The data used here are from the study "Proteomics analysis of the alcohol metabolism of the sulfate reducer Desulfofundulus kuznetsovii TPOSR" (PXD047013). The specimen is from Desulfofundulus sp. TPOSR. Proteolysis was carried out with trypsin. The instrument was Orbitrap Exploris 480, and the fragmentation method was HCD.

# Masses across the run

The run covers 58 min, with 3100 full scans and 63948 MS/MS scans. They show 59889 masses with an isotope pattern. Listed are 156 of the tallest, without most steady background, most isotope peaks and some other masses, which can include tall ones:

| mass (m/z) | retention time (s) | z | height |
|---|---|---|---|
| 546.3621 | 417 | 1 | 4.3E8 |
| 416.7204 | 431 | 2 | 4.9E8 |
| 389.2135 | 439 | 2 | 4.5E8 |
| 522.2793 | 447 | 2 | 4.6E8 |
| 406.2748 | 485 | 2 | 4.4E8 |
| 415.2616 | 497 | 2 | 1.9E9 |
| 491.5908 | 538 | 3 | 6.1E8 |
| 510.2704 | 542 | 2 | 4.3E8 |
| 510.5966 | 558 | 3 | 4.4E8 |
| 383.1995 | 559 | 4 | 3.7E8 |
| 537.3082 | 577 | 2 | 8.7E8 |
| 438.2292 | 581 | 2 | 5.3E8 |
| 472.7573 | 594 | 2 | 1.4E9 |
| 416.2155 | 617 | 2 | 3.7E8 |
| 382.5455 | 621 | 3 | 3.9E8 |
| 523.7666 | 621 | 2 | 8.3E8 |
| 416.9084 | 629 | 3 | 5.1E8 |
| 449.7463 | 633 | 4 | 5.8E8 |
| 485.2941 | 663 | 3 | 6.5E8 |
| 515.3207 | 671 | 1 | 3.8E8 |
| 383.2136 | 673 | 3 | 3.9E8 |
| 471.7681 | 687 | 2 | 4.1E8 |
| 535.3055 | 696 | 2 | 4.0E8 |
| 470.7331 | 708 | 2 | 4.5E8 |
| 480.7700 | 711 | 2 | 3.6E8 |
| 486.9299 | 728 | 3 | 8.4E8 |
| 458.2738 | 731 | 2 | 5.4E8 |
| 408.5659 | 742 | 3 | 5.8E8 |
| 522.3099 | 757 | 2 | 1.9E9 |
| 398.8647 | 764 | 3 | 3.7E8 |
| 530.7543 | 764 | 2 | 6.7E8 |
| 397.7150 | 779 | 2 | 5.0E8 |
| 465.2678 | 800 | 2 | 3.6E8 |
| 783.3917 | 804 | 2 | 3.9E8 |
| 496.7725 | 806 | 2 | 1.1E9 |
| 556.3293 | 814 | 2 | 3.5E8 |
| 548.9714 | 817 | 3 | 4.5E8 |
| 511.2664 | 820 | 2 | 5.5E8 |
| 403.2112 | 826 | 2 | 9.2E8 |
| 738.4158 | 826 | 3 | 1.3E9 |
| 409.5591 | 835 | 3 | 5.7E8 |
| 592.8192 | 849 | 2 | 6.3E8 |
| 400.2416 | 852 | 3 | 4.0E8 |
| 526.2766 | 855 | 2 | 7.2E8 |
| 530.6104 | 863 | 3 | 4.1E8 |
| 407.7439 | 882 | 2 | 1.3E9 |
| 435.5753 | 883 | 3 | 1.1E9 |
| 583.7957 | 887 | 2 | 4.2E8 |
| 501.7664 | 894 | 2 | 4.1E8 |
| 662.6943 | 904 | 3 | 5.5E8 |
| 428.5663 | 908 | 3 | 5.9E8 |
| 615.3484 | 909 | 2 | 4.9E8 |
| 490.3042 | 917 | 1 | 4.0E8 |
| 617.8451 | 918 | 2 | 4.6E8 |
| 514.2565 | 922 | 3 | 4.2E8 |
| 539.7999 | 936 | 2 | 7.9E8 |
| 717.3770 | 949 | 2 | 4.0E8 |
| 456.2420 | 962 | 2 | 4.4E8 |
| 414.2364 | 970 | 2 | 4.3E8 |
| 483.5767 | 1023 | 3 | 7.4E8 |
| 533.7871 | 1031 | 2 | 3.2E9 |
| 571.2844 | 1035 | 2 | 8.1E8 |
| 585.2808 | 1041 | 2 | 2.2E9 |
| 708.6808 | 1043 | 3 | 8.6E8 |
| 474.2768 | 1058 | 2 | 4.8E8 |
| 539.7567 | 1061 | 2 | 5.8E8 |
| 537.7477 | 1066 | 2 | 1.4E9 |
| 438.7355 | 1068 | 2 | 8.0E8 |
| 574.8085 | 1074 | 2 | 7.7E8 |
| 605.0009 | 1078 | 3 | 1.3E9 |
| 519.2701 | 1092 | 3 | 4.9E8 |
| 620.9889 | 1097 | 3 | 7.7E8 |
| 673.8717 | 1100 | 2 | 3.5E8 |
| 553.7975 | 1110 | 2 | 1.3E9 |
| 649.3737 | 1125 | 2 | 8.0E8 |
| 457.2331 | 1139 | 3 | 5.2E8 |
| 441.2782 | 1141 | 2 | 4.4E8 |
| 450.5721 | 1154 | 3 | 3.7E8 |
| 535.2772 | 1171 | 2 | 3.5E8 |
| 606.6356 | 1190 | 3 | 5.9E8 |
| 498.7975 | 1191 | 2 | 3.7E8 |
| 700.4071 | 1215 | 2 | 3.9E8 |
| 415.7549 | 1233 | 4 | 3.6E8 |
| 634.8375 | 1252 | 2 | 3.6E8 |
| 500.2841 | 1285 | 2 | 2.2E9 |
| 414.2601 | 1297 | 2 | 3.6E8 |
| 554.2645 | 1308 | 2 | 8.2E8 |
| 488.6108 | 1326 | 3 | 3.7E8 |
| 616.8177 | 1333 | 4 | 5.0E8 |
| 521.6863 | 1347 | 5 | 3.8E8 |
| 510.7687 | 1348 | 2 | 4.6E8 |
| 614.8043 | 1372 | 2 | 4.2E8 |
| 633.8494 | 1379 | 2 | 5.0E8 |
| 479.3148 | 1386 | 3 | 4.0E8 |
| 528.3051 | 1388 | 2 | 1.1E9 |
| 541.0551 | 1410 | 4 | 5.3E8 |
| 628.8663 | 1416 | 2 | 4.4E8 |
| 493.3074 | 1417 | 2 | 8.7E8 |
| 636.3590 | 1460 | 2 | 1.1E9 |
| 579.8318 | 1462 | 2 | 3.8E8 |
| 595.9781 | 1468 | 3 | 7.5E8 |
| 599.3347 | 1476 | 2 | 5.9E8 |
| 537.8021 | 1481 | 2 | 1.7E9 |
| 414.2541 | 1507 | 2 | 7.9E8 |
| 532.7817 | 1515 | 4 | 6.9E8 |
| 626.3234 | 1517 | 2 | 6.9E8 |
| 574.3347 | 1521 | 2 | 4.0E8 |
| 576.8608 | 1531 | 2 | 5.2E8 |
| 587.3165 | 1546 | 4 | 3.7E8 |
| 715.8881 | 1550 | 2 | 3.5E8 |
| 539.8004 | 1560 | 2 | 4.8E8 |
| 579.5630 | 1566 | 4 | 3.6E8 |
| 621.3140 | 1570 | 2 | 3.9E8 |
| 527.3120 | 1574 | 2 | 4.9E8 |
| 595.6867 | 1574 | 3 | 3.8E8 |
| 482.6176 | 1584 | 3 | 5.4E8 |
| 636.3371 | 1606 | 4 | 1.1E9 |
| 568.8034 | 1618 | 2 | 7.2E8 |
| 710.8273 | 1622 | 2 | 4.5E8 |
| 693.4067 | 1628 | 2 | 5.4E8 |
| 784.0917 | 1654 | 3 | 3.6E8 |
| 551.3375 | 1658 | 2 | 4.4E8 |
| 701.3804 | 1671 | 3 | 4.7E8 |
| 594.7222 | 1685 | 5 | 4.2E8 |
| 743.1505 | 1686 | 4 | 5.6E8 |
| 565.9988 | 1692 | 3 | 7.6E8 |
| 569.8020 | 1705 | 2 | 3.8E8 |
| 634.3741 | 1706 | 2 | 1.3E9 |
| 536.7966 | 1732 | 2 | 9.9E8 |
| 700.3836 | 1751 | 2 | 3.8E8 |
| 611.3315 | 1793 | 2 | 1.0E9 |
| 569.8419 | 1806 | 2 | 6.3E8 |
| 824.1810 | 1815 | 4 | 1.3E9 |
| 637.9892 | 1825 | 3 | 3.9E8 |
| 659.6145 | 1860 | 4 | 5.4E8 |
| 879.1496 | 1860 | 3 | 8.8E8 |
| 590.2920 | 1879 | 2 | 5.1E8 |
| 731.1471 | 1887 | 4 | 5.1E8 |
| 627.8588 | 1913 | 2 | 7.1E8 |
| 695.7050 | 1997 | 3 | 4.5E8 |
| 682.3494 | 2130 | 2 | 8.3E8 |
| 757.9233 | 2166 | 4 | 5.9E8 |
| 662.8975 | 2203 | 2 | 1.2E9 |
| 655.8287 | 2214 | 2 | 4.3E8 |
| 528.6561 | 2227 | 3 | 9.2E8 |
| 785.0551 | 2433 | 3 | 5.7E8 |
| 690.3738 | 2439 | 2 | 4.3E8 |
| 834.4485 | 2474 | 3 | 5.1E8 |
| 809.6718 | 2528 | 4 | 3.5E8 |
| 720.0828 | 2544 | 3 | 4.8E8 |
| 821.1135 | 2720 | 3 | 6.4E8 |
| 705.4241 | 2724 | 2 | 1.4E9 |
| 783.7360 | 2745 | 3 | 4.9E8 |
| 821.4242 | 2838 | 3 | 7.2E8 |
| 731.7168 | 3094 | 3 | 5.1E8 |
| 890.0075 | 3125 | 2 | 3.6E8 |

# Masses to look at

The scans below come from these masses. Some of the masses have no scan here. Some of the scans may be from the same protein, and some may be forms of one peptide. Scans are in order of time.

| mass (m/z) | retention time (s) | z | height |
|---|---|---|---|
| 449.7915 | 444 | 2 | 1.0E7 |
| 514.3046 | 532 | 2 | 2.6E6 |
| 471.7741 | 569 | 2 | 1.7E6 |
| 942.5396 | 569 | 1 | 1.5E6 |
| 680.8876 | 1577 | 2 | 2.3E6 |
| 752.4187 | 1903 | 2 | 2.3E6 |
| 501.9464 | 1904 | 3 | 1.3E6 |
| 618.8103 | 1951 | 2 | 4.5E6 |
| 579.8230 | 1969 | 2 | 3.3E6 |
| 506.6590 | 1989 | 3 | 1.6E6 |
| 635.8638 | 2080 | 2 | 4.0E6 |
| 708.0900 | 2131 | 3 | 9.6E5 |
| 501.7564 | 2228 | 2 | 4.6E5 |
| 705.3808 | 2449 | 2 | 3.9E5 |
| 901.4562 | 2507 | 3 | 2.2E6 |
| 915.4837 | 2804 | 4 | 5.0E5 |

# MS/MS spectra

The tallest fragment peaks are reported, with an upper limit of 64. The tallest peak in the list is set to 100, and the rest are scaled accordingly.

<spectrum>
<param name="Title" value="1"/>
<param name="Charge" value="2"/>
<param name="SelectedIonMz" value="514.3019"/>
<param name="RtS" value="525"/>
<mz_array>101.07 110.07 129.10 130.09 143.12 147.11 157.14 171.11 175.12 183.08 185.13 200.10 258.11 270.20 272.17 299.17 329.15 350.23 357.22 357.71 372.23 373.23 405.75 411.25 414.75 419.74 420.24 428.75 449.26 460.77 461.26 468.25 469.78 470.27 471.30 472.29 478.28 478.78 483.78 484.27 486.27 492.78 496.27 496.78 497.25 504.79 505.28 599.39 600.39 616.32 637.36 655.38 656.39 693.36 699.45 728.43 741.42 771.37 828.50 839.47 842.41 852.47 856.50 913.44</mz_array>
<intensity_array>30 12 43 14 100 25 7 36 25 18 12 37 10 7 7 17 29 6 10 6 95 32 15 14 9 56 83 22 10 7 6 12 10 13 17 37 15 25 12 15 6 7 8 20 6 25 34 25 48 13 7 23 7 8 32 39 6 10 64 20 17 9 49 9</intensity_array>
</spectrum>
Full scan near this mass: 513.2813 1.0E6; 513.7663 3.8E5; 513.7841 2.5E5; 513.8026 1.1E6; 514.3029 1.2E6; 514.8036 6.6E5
Peak labels: 175.12 is y1 +R | 272.17 is y2 +P | 373.23 is y3 +T | 472.29 is y4 +V | 600.39 is y5 +K | 699.45 is y6 +V | 350.23 is y6 2+ | 828.50 is y7 +E | 414.75 is y7 2+ | 478.78 is y8 2+ +Q | 200.10 is b2 +AQ | 329.15 is b3 +E | 655.38 is b6 +VKV | 405.75 is y7-H2O 2+ | 469.78 is y8-H2O 2+ | 470.27 is y8-NH3 2+ | 183.08 is b2-NH3 | 637.36 is b6-H2O | 505.28 is parent-H2O 2+ | 357.22 is int(EVK) | 101.07 is Q immonium
Proposed peptide: AQEVKVTPR (very strong)
Source protein: UDP-N-acetylmuramoyl-L-alanyl-D-glutamate--2,6-diaminopimelate ligase (murE, A0A1M6CC27, Desulfofundulus thermosubterraneus)

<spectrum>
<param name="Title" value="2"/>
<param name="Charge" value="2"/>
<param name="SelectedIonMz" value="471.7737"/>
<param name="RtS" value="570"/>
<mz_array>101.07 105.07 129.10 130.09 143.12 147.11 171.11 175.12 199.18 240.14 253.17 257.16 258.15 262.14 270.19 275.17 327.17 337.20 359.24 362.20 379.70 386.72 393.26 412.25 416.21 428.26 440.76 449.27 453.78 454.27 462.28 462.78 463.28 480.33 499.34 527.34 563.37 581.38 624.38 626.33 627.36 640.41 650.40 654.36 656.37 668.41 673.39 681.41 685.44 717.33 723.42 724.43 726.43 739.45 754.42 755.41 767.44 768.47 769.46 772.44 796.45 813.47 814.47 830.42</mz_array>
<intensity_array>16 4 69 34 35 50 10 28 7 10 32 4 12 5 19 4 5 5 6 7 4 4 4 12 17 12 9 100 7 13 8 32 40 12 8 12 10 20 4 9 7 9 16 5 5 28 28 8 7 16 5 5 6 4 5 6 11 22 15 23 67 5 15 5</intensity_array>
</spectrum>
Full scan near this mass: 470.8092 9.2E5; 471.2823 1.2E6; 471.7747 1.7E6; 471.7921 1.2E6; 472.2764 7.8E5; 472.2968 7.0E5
Peak labels: 147.11 is y1 +K | 262.14 is y2 +D | 416.21 is y4 +PG | 258.15 is y5 2+ +V | 772.44 is y7 +TR | 386.72 is y7 2+ | 171.11 is b2 +GI | 428.26 is b4 +TR | 527.34 is b5 +V | 624.38 is b6 +P | 681.41 is b7 +G | 129.10 is y1-H2O | 130.09 is y1-NH3 | 654.36 is y6-NH3 | 754.42 is y7-H2O | 755.41 is y7-NH3 | 143.12 is a2 | 499.34 is a5
Proposed peptide: GITRVPGDK (very strong)
Source protein: 3-phosphoshikimate 1-carboxyvinyltransferase (aroA, A0A1M6HH97, Desulfofundulus thermosubterraneus)

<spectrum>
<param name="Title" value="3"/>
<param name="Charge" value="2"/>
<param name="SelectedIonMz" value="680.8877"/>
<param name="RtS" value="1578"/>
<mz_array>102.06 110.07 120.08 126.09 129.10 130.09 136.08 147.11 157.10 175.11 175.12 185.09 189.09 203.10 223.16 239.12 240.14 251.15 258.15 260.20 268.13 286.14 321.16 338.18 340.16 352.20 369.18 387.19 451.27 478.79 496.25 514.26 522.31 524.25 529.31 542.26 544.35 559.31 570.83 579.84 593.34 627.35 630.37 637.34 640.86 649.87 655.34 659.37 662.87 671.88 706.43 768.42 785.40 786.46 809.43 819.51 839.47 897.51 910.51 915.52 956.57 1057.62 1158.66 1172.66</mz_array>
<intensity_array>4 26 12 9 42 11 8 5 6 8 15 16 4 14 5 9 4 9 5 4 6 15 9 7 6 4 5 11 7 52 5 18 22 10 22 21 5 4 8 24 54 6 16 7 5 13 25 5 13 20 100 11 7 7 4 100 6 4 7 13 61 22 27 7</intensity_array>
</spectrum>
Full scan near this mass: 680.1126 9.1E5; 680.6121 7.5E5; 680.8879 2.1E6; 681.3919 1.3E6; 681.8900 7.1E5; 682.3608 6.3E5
Peak labels: 175.12 is y1 +R | 338.18 is y2 +Y | 451.27 is y3 +I | 522.31 is y4 +A | 593.34 is y5 +A | 706.43 is y6 +L | 819.51 is y7 +L | 956.57 is y8 +H | 478.79 is y8 2+ | 1057.62 is y9 +T | 529.31 is y9 2+ | 1158.66 is y10 +T | 579.84 is y10 2+ | 630.37 is y11 2+ +T | 203.10 is b2 +TT | 542.26 is b5 +TTH | 655.34 is b6 +L | 768.42 is b7 +L | 839.47 is b8 +A | 910.51 is b9 +A | 321.16 is y2-NH3 | 570.83 is y10-H2O 2+ | 185.09 is b2-H2O | 286.14 is b3-H2O | 387.19 is b4-H2O | 524.25 is b5-H2O | 175.11 is a2 | 514.26 is a5 | 627.35 is a6 | 671.88 is parent-H2O 2+ | 223.16 is int(HL-CO) | 239.12 is int(TH) | 251.15 is int(HL) | 340.16 is int(TTH) | 352.20 is int(THL) | 110.07 is H immonium | 136.08 is Y immonium
Proposed peptide: TTTTHLLAAIYR (very strong)
Source protein: UDP-N-acetylmuramoyl-L-alanyl-D-glutamate--2,6-diaminopimelate ligase (murE, A0A1M6CC27, Desulfofundulus thermosubterraneus)

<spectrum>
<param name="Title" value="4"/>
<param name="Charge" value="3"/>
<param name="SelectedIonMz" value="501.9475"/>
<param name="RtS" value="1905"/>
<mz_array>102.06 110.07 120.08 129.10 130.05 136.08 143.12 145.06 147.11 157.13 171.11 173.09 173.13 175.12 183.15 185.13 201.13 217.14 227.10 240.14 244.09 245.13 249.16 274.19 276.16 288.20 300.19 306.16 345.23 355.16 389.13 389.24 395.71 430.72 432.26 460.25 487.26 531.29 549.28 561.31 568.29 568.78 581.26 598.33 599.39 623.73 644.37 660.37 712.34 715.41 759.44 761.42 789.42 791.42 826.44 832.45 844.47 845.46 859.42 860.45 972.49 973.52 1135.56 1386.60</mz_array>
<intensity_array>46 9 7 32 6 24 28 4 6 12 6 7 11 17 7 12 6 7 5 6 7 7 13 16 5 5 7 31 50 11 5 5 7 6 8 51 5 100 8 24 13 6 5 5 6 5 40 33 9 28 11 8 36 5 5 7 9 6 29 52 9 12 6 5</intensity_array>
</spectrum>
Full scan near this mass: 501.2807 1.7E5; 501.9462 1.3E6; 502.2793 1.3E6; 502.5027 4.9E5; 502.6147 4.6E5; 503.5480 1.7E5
Peak labels: 175.12 is y1 +R | 288.20 is y2 +L | 345.23 is y3 +G | 460.25 is y4 +D | 531.29 is y5 +A | 644.37 is y6 +L | 715.41 is y7 +A | 844.47 is y8 +E | 432.26 is b4 | 561.31 is b5 +E | 660.37 is b6 +V | 789.42 is b7 +E | 860.45 is b8 +A | 973.52 is b9 +L | 826.44 is y8-H2O | 761.42 is a7 | 832.45 is a8 | 143.12 is int(GL-CO) | 157.13 is int(AL-CO) | 171.11 is int(GL) | 185.13 is int(AL) | 244.09 is int(ADG) | 102.06 is E immonium | 120.08 is F immonium
Proposed peptide: KFGVEVEALADGLR (very strong)
Source protein: 3-phosphoshikimate 1-carboxyvinyltransferase (aroA, A0A1M6HH97, Desulfofundulus thermosubterraneus)
Probably co-isolated: EKDPEATVYIFYKDMR [z=4] - 306.16 is y2 | 549.28 is y4 | 712.34 is y5 | 859.42 is y6 | 1135.56 is y8

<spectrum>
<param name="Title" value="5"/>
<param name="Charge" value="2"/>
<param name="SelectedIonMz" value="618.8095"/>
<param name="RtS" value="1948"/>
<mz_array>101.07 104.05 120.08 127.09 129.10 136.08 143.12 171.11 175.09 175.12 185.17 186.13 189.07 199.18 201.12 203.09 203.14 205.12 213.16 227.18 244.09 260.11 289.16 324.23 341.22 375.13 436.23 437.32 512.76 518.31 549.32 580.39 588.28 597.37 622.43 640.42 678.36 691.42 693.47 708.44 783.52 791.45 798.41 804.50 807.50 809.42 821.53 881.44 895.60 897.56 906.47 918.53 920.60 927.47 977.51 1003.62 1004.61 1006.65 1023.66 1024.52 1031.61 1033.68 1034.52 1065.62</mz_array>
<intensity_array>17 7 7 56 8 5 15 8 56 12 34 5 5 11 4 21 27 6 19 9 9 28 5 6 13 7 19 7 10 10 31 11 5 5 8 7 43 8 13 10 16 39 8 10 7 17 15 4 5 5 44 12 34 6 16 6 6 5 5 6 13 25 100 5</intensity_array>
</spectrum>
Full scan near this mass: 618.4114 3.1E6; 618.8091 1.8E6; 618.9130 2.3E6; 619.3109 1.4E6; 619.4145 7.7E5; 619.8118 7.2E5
Peak labels: 175.12 is y1 +R | 289.16 is y2 +N | 436.23 is y3 +F | 549.32 is y4 +I | 678.36 is y5 +E | 791.45 is y6 +L | 906.47 is y7 +D | 977.51 is y8 +A | 203.09 is b2 +AM | 260.11 is b3 +G | 175.09 is a2 | 189.07 is int(MG) | 244.09 is int(GAD) | 375.13 is int(MGAD) | 104.05 is M immonium | 120.08 is F immonium
Proposed peptide: AMGADLEIFNR (very strong)
Source protein: 3-phosphoshikimate 1-carboxyvinyltransferase (aroA, A0A1M6HH97, Desulfofundulus thermosubterraneus)

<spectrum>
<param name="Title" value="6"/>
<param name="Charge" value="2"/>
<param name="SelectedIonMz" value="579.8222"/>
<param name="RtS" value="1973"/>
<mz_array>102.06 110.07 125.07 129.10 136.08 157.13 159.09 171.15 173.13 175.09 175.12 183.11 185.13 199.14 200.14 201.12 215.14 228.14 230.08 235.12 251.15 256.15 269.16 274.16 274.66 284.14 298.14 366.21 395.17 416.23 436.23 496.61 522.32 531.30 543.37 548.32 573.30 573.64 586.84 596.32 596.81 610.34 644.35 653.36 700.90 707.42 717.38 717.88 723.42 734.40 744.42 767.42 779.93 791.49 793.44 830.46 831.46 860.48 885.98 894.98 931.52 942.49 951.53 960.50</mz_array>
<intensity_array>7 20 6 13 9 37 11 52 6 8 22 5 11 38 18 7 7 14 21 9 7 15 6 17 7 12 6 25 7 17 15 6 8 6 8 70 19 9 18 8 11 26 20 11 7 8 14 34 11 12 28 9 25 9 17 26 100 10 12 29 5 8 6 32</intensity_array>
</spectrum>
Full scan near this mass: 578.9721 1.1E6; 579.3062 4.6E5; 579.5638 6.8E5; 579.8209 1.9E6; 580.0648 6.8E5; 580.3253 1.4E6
Peak labels: 175.12 is y1 +R | 548.32 is y4 +PLY | 274.66 is y4 2+ | 734.40 is y5 +W | 831.46 is y6 +P | 416.23 is y6 2+ | 960.50 is y7 +E | 199.14 is b2 +VV | 531.30 is y4-NH3 | 717.38 is y5-NH3 | 942.49 is y7-H2O | 171.15 is a2 | 102.06 is E immonium | 136.08 is Y immonium | 159.09 is W immonium
Proposed peptide: VVEPWPLYR (very strong)
Source protein: aminodeoxychorismate synthase (pabB, A0A6N7ITS7, Desulfofundulus thermobenzoicus)

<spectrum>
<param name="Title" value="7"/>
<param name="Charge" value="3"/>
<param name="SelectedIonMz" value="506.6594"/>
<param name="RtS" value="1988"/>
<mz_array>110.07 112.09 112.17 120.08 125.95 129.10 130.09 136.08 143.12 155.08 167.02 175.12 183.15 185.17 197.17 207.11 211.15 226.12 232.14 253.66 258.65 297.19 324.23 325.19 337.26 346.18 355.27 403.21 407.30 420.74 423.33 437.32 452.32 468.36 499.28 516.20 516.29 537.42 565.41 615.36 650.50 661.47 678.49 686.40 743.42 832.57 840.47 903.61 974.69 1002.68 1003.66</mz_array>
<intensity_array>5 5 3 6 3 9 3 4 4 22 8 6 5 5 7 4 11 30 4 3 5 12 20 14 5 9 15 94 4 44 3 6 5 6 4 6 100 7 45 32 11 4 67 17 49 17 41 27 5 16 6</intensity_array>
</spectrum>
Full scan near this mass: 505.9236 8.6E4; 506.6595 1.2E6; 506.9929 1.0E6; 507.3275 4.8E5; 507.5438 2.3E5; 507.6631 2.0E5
Peak labels: 175.12 is y1 +R | 232.14 is y2 +G | 346.18 is y3 +N | 403.21 is y4 +G | 516.29 is y5 +I | 258.65 is y5 2+ | 615.36 is y6 +V | 686.40 is y7 +A | 743.42 is y8 +G | 840.47 is y9 +P | 420.74 is y9 2+ | 355.27 is b3 +KLL | 452.32 is b4 +P | 565.41 is b5 +L | 678.49 is b6 +L | 832.57 is b8 +PG | 903.61 is b9 +A | 1002.68 is b10 +V | 337.26 is b3-H2O | 661.47 is b6-NH3 | 537.42 is a5 | 650.50 is a6 | 155.08 is int(PG) | 183.15 is int(LP-CO) | 211.15 is int(LP) | 226.12 is int(PGA) | 324.23 is int(LLP) | 325.19 is int(PGAV) | 437.32 is int(LLPL) | 112.09 is R-NH3 immonium
Proposed peptide: KLLPLLPGAVIGNGR (very strong)
Source protein: Oligosaccharide amylase (SAMN02745219_01329, A0A1M6EYI8, Desulfofundulus thermosubterraneus)

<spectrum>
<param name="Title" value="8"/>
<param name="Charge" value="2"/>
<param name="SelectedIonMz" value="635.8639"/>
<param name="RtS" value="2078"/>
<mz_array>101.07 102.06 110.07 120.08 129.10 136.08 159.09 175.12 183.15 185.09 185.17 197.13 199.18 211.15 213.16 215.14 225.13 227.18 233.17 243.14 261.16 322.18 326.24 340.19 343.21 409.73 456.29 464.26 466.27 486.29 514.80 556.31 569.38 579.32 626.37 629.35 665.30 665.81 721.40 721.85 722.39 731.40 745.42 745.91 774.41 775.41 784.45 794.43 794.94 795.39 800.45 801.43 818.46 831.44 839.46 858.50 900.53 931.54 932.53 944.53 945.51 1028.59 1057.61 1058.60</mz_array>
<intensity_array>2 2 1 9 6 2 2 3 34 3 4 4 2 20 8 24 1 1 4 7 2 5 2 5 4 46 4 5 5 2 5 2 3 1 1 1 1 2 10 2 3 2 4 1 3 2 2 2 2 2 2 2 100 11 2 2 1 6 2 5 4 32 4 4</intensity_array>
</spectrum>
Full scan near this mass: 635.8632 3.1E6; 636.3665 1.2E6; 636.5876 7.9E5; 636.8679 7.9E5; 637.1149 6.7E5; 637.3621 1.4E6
Peak labels: 175.12 is y1 +R | 464.26 is y4 +AFA | 721.40 is y7 +SGI | 818.46 is y8 +P | 409.73 is y8 2+ | 931.54 is y9 +L | 466.27 is y9 2+ | 1028.59 is y10 +P | 514.80 is y10 2+ | 243.14 is b2 +EI | 340.19 is b3 +P | 800.45 is y8-H2O | 801.43 is y8-NH3 | 225.13 is b2-H2O | 322.18 is b3-H2O | 102.06 is a1 | 215.14 is a2 | 183.15 is int(IP-CO) | 185.09 is int(PS) | 211.15 is int(IP) | 120.08 is F immonium
Proposed peptide: EIPLPSGIAFAR (very strong)
Source protein: UDP-N-acetylmuramoyl-L-alanyl-D-glutamate--2,6-diaminopimelate ligase (murE, A0A1M6CC27, Desulfofundulus thermosubterraneus)
Probably co-isolated: LVLLGSEAAAVAR [z=2] - 213.16 is b2 | 326.24 is b3 | 774.41 is y8 | 831.44 is y9 | 1057.61 is y11

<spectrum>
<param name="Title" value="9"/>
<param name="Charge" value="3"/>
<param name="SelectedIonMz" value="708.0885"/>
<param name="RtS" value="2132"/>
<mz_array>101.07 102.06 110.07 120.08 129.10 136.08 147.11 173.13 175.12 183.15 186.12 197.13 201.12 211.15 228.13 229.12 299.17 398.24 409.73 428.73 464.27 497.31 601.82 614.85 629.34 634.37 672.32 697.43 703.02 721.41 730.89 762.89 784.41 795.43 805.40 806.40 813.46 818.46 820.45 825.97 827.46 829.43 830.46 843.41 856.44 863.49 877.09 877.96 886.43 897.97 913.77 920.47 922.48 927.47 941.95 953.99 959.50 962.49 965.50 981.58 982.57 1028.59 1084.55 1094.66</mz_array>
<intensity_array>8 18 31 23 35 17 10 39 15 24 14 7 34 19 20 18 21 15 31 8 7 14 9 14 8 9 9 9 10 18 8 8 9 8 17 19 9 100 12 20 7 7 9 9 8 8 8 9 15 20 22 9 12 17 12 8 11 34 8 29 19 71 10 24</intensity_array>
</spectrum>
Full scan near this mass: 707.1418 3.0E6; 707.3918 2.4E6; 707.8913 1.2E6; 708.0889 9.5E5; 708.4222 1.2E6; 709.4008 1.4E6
Compared with scan 8, this peptide measures about 851.53 Da heavier. Shared peaks include scan 8's y1, y4, y7, y8, y8 2+ and y10. Moved by the same mass: scan 8's b2 to 1094.66 (b11 here).
Peak labels: 175.12 is y1 +R | 464.27 is y4 +AFA | 634.37 is y6 +GI | 721.41 is y7 +S | 818.46 is y8 +P | 409.73 is y8 2+ | 1028.59 is y10 +PL | 813.46 is y15 2+ | 228.13 is b3 +GAV | 299.17 is b4 +A | 398.24 is b5 +V | 497.31 is b6 +V | 981.58 is b10 | 1094.66 is b11 +I | 101.07 is a2 | 102.06 is E immonium | 120.08 is F immonium
Proposed peptide: GAVAVVVQKEIPLPSGIAFAR (very strong)
Source protein: UDP-N-acetylmuramoyl-L-alanyl-D-glutamate--2,6-diaminopimelate ligase (murE, A0A1M6CC27, Desulfofundulus thermosubterraneus)

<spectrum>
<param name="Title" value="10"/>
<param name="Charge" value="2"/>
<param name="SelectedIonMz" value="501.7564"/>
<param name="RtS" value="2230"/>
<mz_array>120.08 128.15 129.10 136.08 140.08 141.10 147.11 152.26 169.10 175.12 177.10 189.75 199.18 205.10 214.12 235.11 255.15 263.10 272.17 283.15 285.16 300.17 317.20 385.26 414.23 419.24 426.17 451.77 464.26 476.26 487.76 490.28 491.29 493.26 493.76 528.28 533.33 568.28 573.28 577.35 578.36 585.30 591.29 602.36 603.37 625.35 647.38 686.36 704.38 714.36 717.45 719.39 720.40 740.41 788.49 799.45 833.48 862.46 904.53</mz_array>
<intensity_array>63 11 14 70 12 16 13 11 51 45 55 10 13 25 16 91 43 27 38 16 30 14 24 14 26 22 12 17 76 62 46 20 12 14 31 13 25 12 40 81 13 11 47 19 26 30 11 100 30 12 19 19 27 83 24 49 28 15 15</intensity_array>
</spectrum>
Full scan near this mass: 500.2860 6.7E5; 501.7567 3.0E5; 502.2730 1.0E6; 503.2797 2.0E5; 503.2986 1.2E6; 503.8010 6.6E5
Peak labels: 175.12 is y1 +R | 317.20 is y3 +AA | 464.26 is y4 +F | 577.35 is y5 +L | 740.41 is y6 +Y | 263.10 is b2 +DF | 426.17 is b3 +Y | 300.17 is y3-NH3 | 235.11 is a2 | 120.08 is F immonium | 136.08 is Y immonium
Proposed peptide: DFYLFAAR (very strong)
Source protein: Oligosaccharide amylase (SAMN02745219_01329, A0A1M6EYI8, Desulfofundulus thermosubterraneus)

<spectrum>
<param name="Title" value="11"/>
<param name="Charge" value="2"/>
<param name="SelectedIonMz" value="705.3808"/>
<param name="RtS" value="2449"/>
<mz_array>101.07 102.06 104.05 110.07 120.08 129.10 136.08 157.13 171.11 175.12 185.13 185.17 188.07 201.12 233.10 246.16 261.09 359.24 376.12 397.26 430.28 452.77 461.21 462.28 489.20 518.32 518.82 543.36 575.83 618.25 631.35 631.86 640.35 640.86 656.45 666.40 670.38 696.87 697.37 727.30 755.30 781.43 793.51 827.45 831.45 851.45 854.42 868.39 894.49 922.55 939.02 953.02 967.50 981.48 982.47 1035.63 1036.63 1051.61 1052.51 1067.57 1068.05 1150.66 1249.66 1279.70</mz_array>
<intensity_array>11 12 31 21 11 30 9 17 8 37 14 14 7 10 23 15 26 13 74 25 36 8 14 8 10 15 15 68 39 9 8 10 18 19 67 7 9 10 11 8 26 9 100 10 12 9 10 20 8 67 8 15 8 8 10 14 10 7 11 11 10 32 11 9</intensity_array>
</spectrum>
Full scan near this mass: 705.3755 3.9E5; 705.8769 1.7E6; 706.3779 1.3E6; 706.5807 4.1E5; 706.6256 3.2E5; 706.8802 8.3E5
Peak labels: 175.12 is y1 +R | 246.16 is y2 +A | 359.24 is y3 +L | 430.28 is y4 +A | 543.36 is y5 +L | 656.45 is y6 +L | 793.51 is y7 +H | 397.26 is y7 2+ | 922.55 is y8 +E | 1035.63 is y9 +L | 518.32 is y9 2+ | 261.09 is b2 +ME | 452.77 is y8-H2O 2+ | 631.35 is y11-NH3 2+ | 233.10 is a2 | 696.87 is parent-NH3 2+ | 157.13 is int(LA-CO) | 185.13 is int(LA) | 102.06 is E immonium | 104.05 is M immonium | 110.07 is H immonium | 518.82 is y9 2+ M+1 | 697.37 is parent-NH3 2+ M+1
Proposed peptide: MENLEHLLALAR (strong)
Source protein: RNA polymerase sigma factor SigI (sigI, A0A6N7IVX0, Desulfofundulus thermobenzoicus)

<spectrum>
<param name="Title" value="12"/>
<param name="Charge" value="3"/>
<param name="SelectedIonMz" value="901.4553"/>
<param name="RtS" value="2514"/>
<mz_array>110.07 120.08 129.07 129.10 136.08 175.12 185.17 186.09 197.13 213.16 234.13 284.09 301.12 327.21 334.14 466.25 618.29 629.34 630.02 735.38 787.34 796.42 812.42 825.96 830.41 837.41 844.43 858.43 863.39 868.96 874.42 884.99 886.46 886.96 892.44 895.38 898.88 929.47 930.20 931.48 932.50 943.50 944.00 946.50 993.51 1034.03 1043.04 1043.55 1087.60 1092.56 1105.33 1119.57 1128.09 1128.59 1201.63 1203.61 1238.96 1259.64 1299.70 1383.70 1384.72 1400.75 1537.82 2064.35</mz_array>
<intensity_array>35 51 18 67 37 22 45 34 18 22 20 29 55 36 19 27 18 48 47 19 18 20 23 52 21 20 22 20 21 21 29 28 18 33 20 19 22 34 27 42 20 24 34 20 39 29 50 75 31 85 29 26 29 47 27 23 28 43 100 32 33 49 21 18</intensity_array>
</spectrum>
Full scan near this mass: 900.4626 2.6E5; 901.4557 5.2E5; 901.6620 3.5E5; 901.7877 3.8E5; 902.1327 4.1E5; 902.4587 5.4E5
Peak labels: 175.12 is y1 +R | 1087.60 is y10 | 1299.70 is y12 +PD | 1400.75 is y13 +T | 1537.82 is y14 +H | 886.46 is y16 2+ +YA | 993.51 is y18 2+ +VD | 1043.04 is y19 2+ +V | 1092.56 is y20 2+ +V | 1128.09 is y21 2+ +A | 1201.63 is y22 2+ +F | 186.09 is b2 +GQ | 301.12 is b3 +D | 618.29 is b6 +FAV | 1383.70 is y13-NH3 | 796.42 is y15-NH3 2+ | 1034.03 is y19-H2O 2+ | 1119.57 is y21-NH3 2+ | 284.09 is b3-NH3 | 334.14 is int(DFA) | 110.07 is H immonium | 120.08 is F immonium | 136.08 is Y immonium | 886.96 is y16 2+ M+1 | 1128.59 is y21 2+ M+1
Proposed peptide: GQDFAVVVDYAHTPDGLENILTTAR (very strong)
Source protein: UDP-N-acetylmuramoyl-L-alanyl-D-glutamate--2,6-diaminopimelate ligase (murE, A0A1M6CC27, Desulfofundulus thermosubterraneus)

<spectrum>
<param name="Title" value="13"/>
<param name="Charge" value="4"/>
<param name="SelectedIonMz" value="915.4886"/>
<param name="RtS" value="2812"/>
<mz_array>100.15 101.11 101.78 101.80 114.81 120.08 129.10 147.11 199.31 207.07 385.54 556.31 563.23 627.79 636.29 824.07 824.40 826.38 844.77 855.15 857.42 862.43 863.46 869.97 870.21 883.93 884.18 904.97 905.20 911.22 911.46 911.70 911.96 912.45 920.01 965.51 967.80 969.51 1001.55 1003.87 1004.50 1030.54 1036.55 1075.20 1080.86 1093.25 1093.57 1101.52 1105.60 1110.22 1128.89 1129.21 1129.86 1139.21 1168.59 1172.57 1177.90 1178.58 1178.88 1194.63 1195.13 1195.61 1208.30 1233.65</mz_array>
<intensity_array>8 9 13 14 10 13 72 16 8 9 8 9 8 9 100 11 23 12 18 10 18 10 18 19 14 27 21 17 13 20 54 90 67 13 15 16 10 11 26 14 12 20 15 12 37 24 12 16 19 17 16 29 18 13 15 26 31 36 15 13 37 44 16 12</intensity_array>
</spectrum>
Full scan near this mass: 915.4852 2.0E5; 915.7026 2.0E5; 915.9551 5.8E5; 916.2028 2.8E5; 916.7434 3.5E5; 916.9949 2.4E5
Peak labels: none made
Proposed peptide: no confident match

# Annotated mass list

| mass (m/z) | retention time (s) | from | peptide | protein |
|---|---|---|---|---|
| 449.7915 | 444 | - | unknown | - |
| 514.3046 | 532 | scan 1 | AQEVKVTPR | murE |
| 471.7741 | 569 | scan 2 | GITRVPGDK | aroA |
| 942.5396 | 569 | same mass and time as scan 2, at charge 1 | GITRVPGDK | aroA |
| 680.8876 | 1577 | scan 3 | TTTTHLLAAIYR | murE |
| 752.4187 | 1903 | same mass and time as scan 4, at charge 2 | KFGVEVEALADGLR | aroA |
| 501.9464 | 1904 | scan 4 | KFGVEVEALADGLR | aroA |
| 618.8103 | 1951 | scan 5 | AMGADLEIFNR | aroA |
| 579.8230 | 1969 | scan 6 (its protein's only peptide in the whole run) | VVEPWPLYR | pabB (rests on one peptide) |
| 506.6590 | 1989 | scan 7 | KLLPLLPGAVIGNGR | Oligosaccharide amylase (A0A1M6EYI8) |
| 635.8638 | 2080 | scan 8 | EIPLPSGIAFAR | murE |
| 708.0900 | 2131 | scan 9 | GAVAVVVQKEIPLPSGIAFAR | murE |
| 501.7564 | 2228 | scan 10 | DFYLFAAR | Oligosaccharide amylase (A0A1M6EYI8) |
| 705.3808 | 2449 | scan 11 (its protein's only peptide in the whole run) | MENLEHLLALAR | sigI (rests on one peptide) |
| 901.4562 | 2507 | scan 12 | GQDFAVVVDYAHTPDGLENILTTAR | murE |
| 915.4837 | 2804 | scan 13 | unknown | - |

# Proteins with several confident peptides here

- Scans 1, 3, 8, 9 and 12: 5 peptides of UDP-N-acetylmuramoyl-L-alanyl-D-glutamate--2,6-diaminopimelate ligase (murE, A0A1M6CC27, Desulfofundulus thermosubterraneus). These scans cover residues 59-79, 114-125, 267-275 and 340-364 of its 493 residues.
- Scans 2, 4 and 5: 3 peptides of 3-phosphoshikimate 1-carboxyvinyltransferase (aroA, A0A1M6HH97, Desulfofundulus thermosubterraneus). These scans cover residues 13-21, 273-283 and 357-370 of its 430 residues.
- Scans 7 and 10: 2 peptides of Oligosaccharide amylase (SAMN02745219_01329, A0A1M6EYI8, Desulfofundulus thermosubterraneus). These scans cover residues 4-18 and 337-344 of its 658 residues.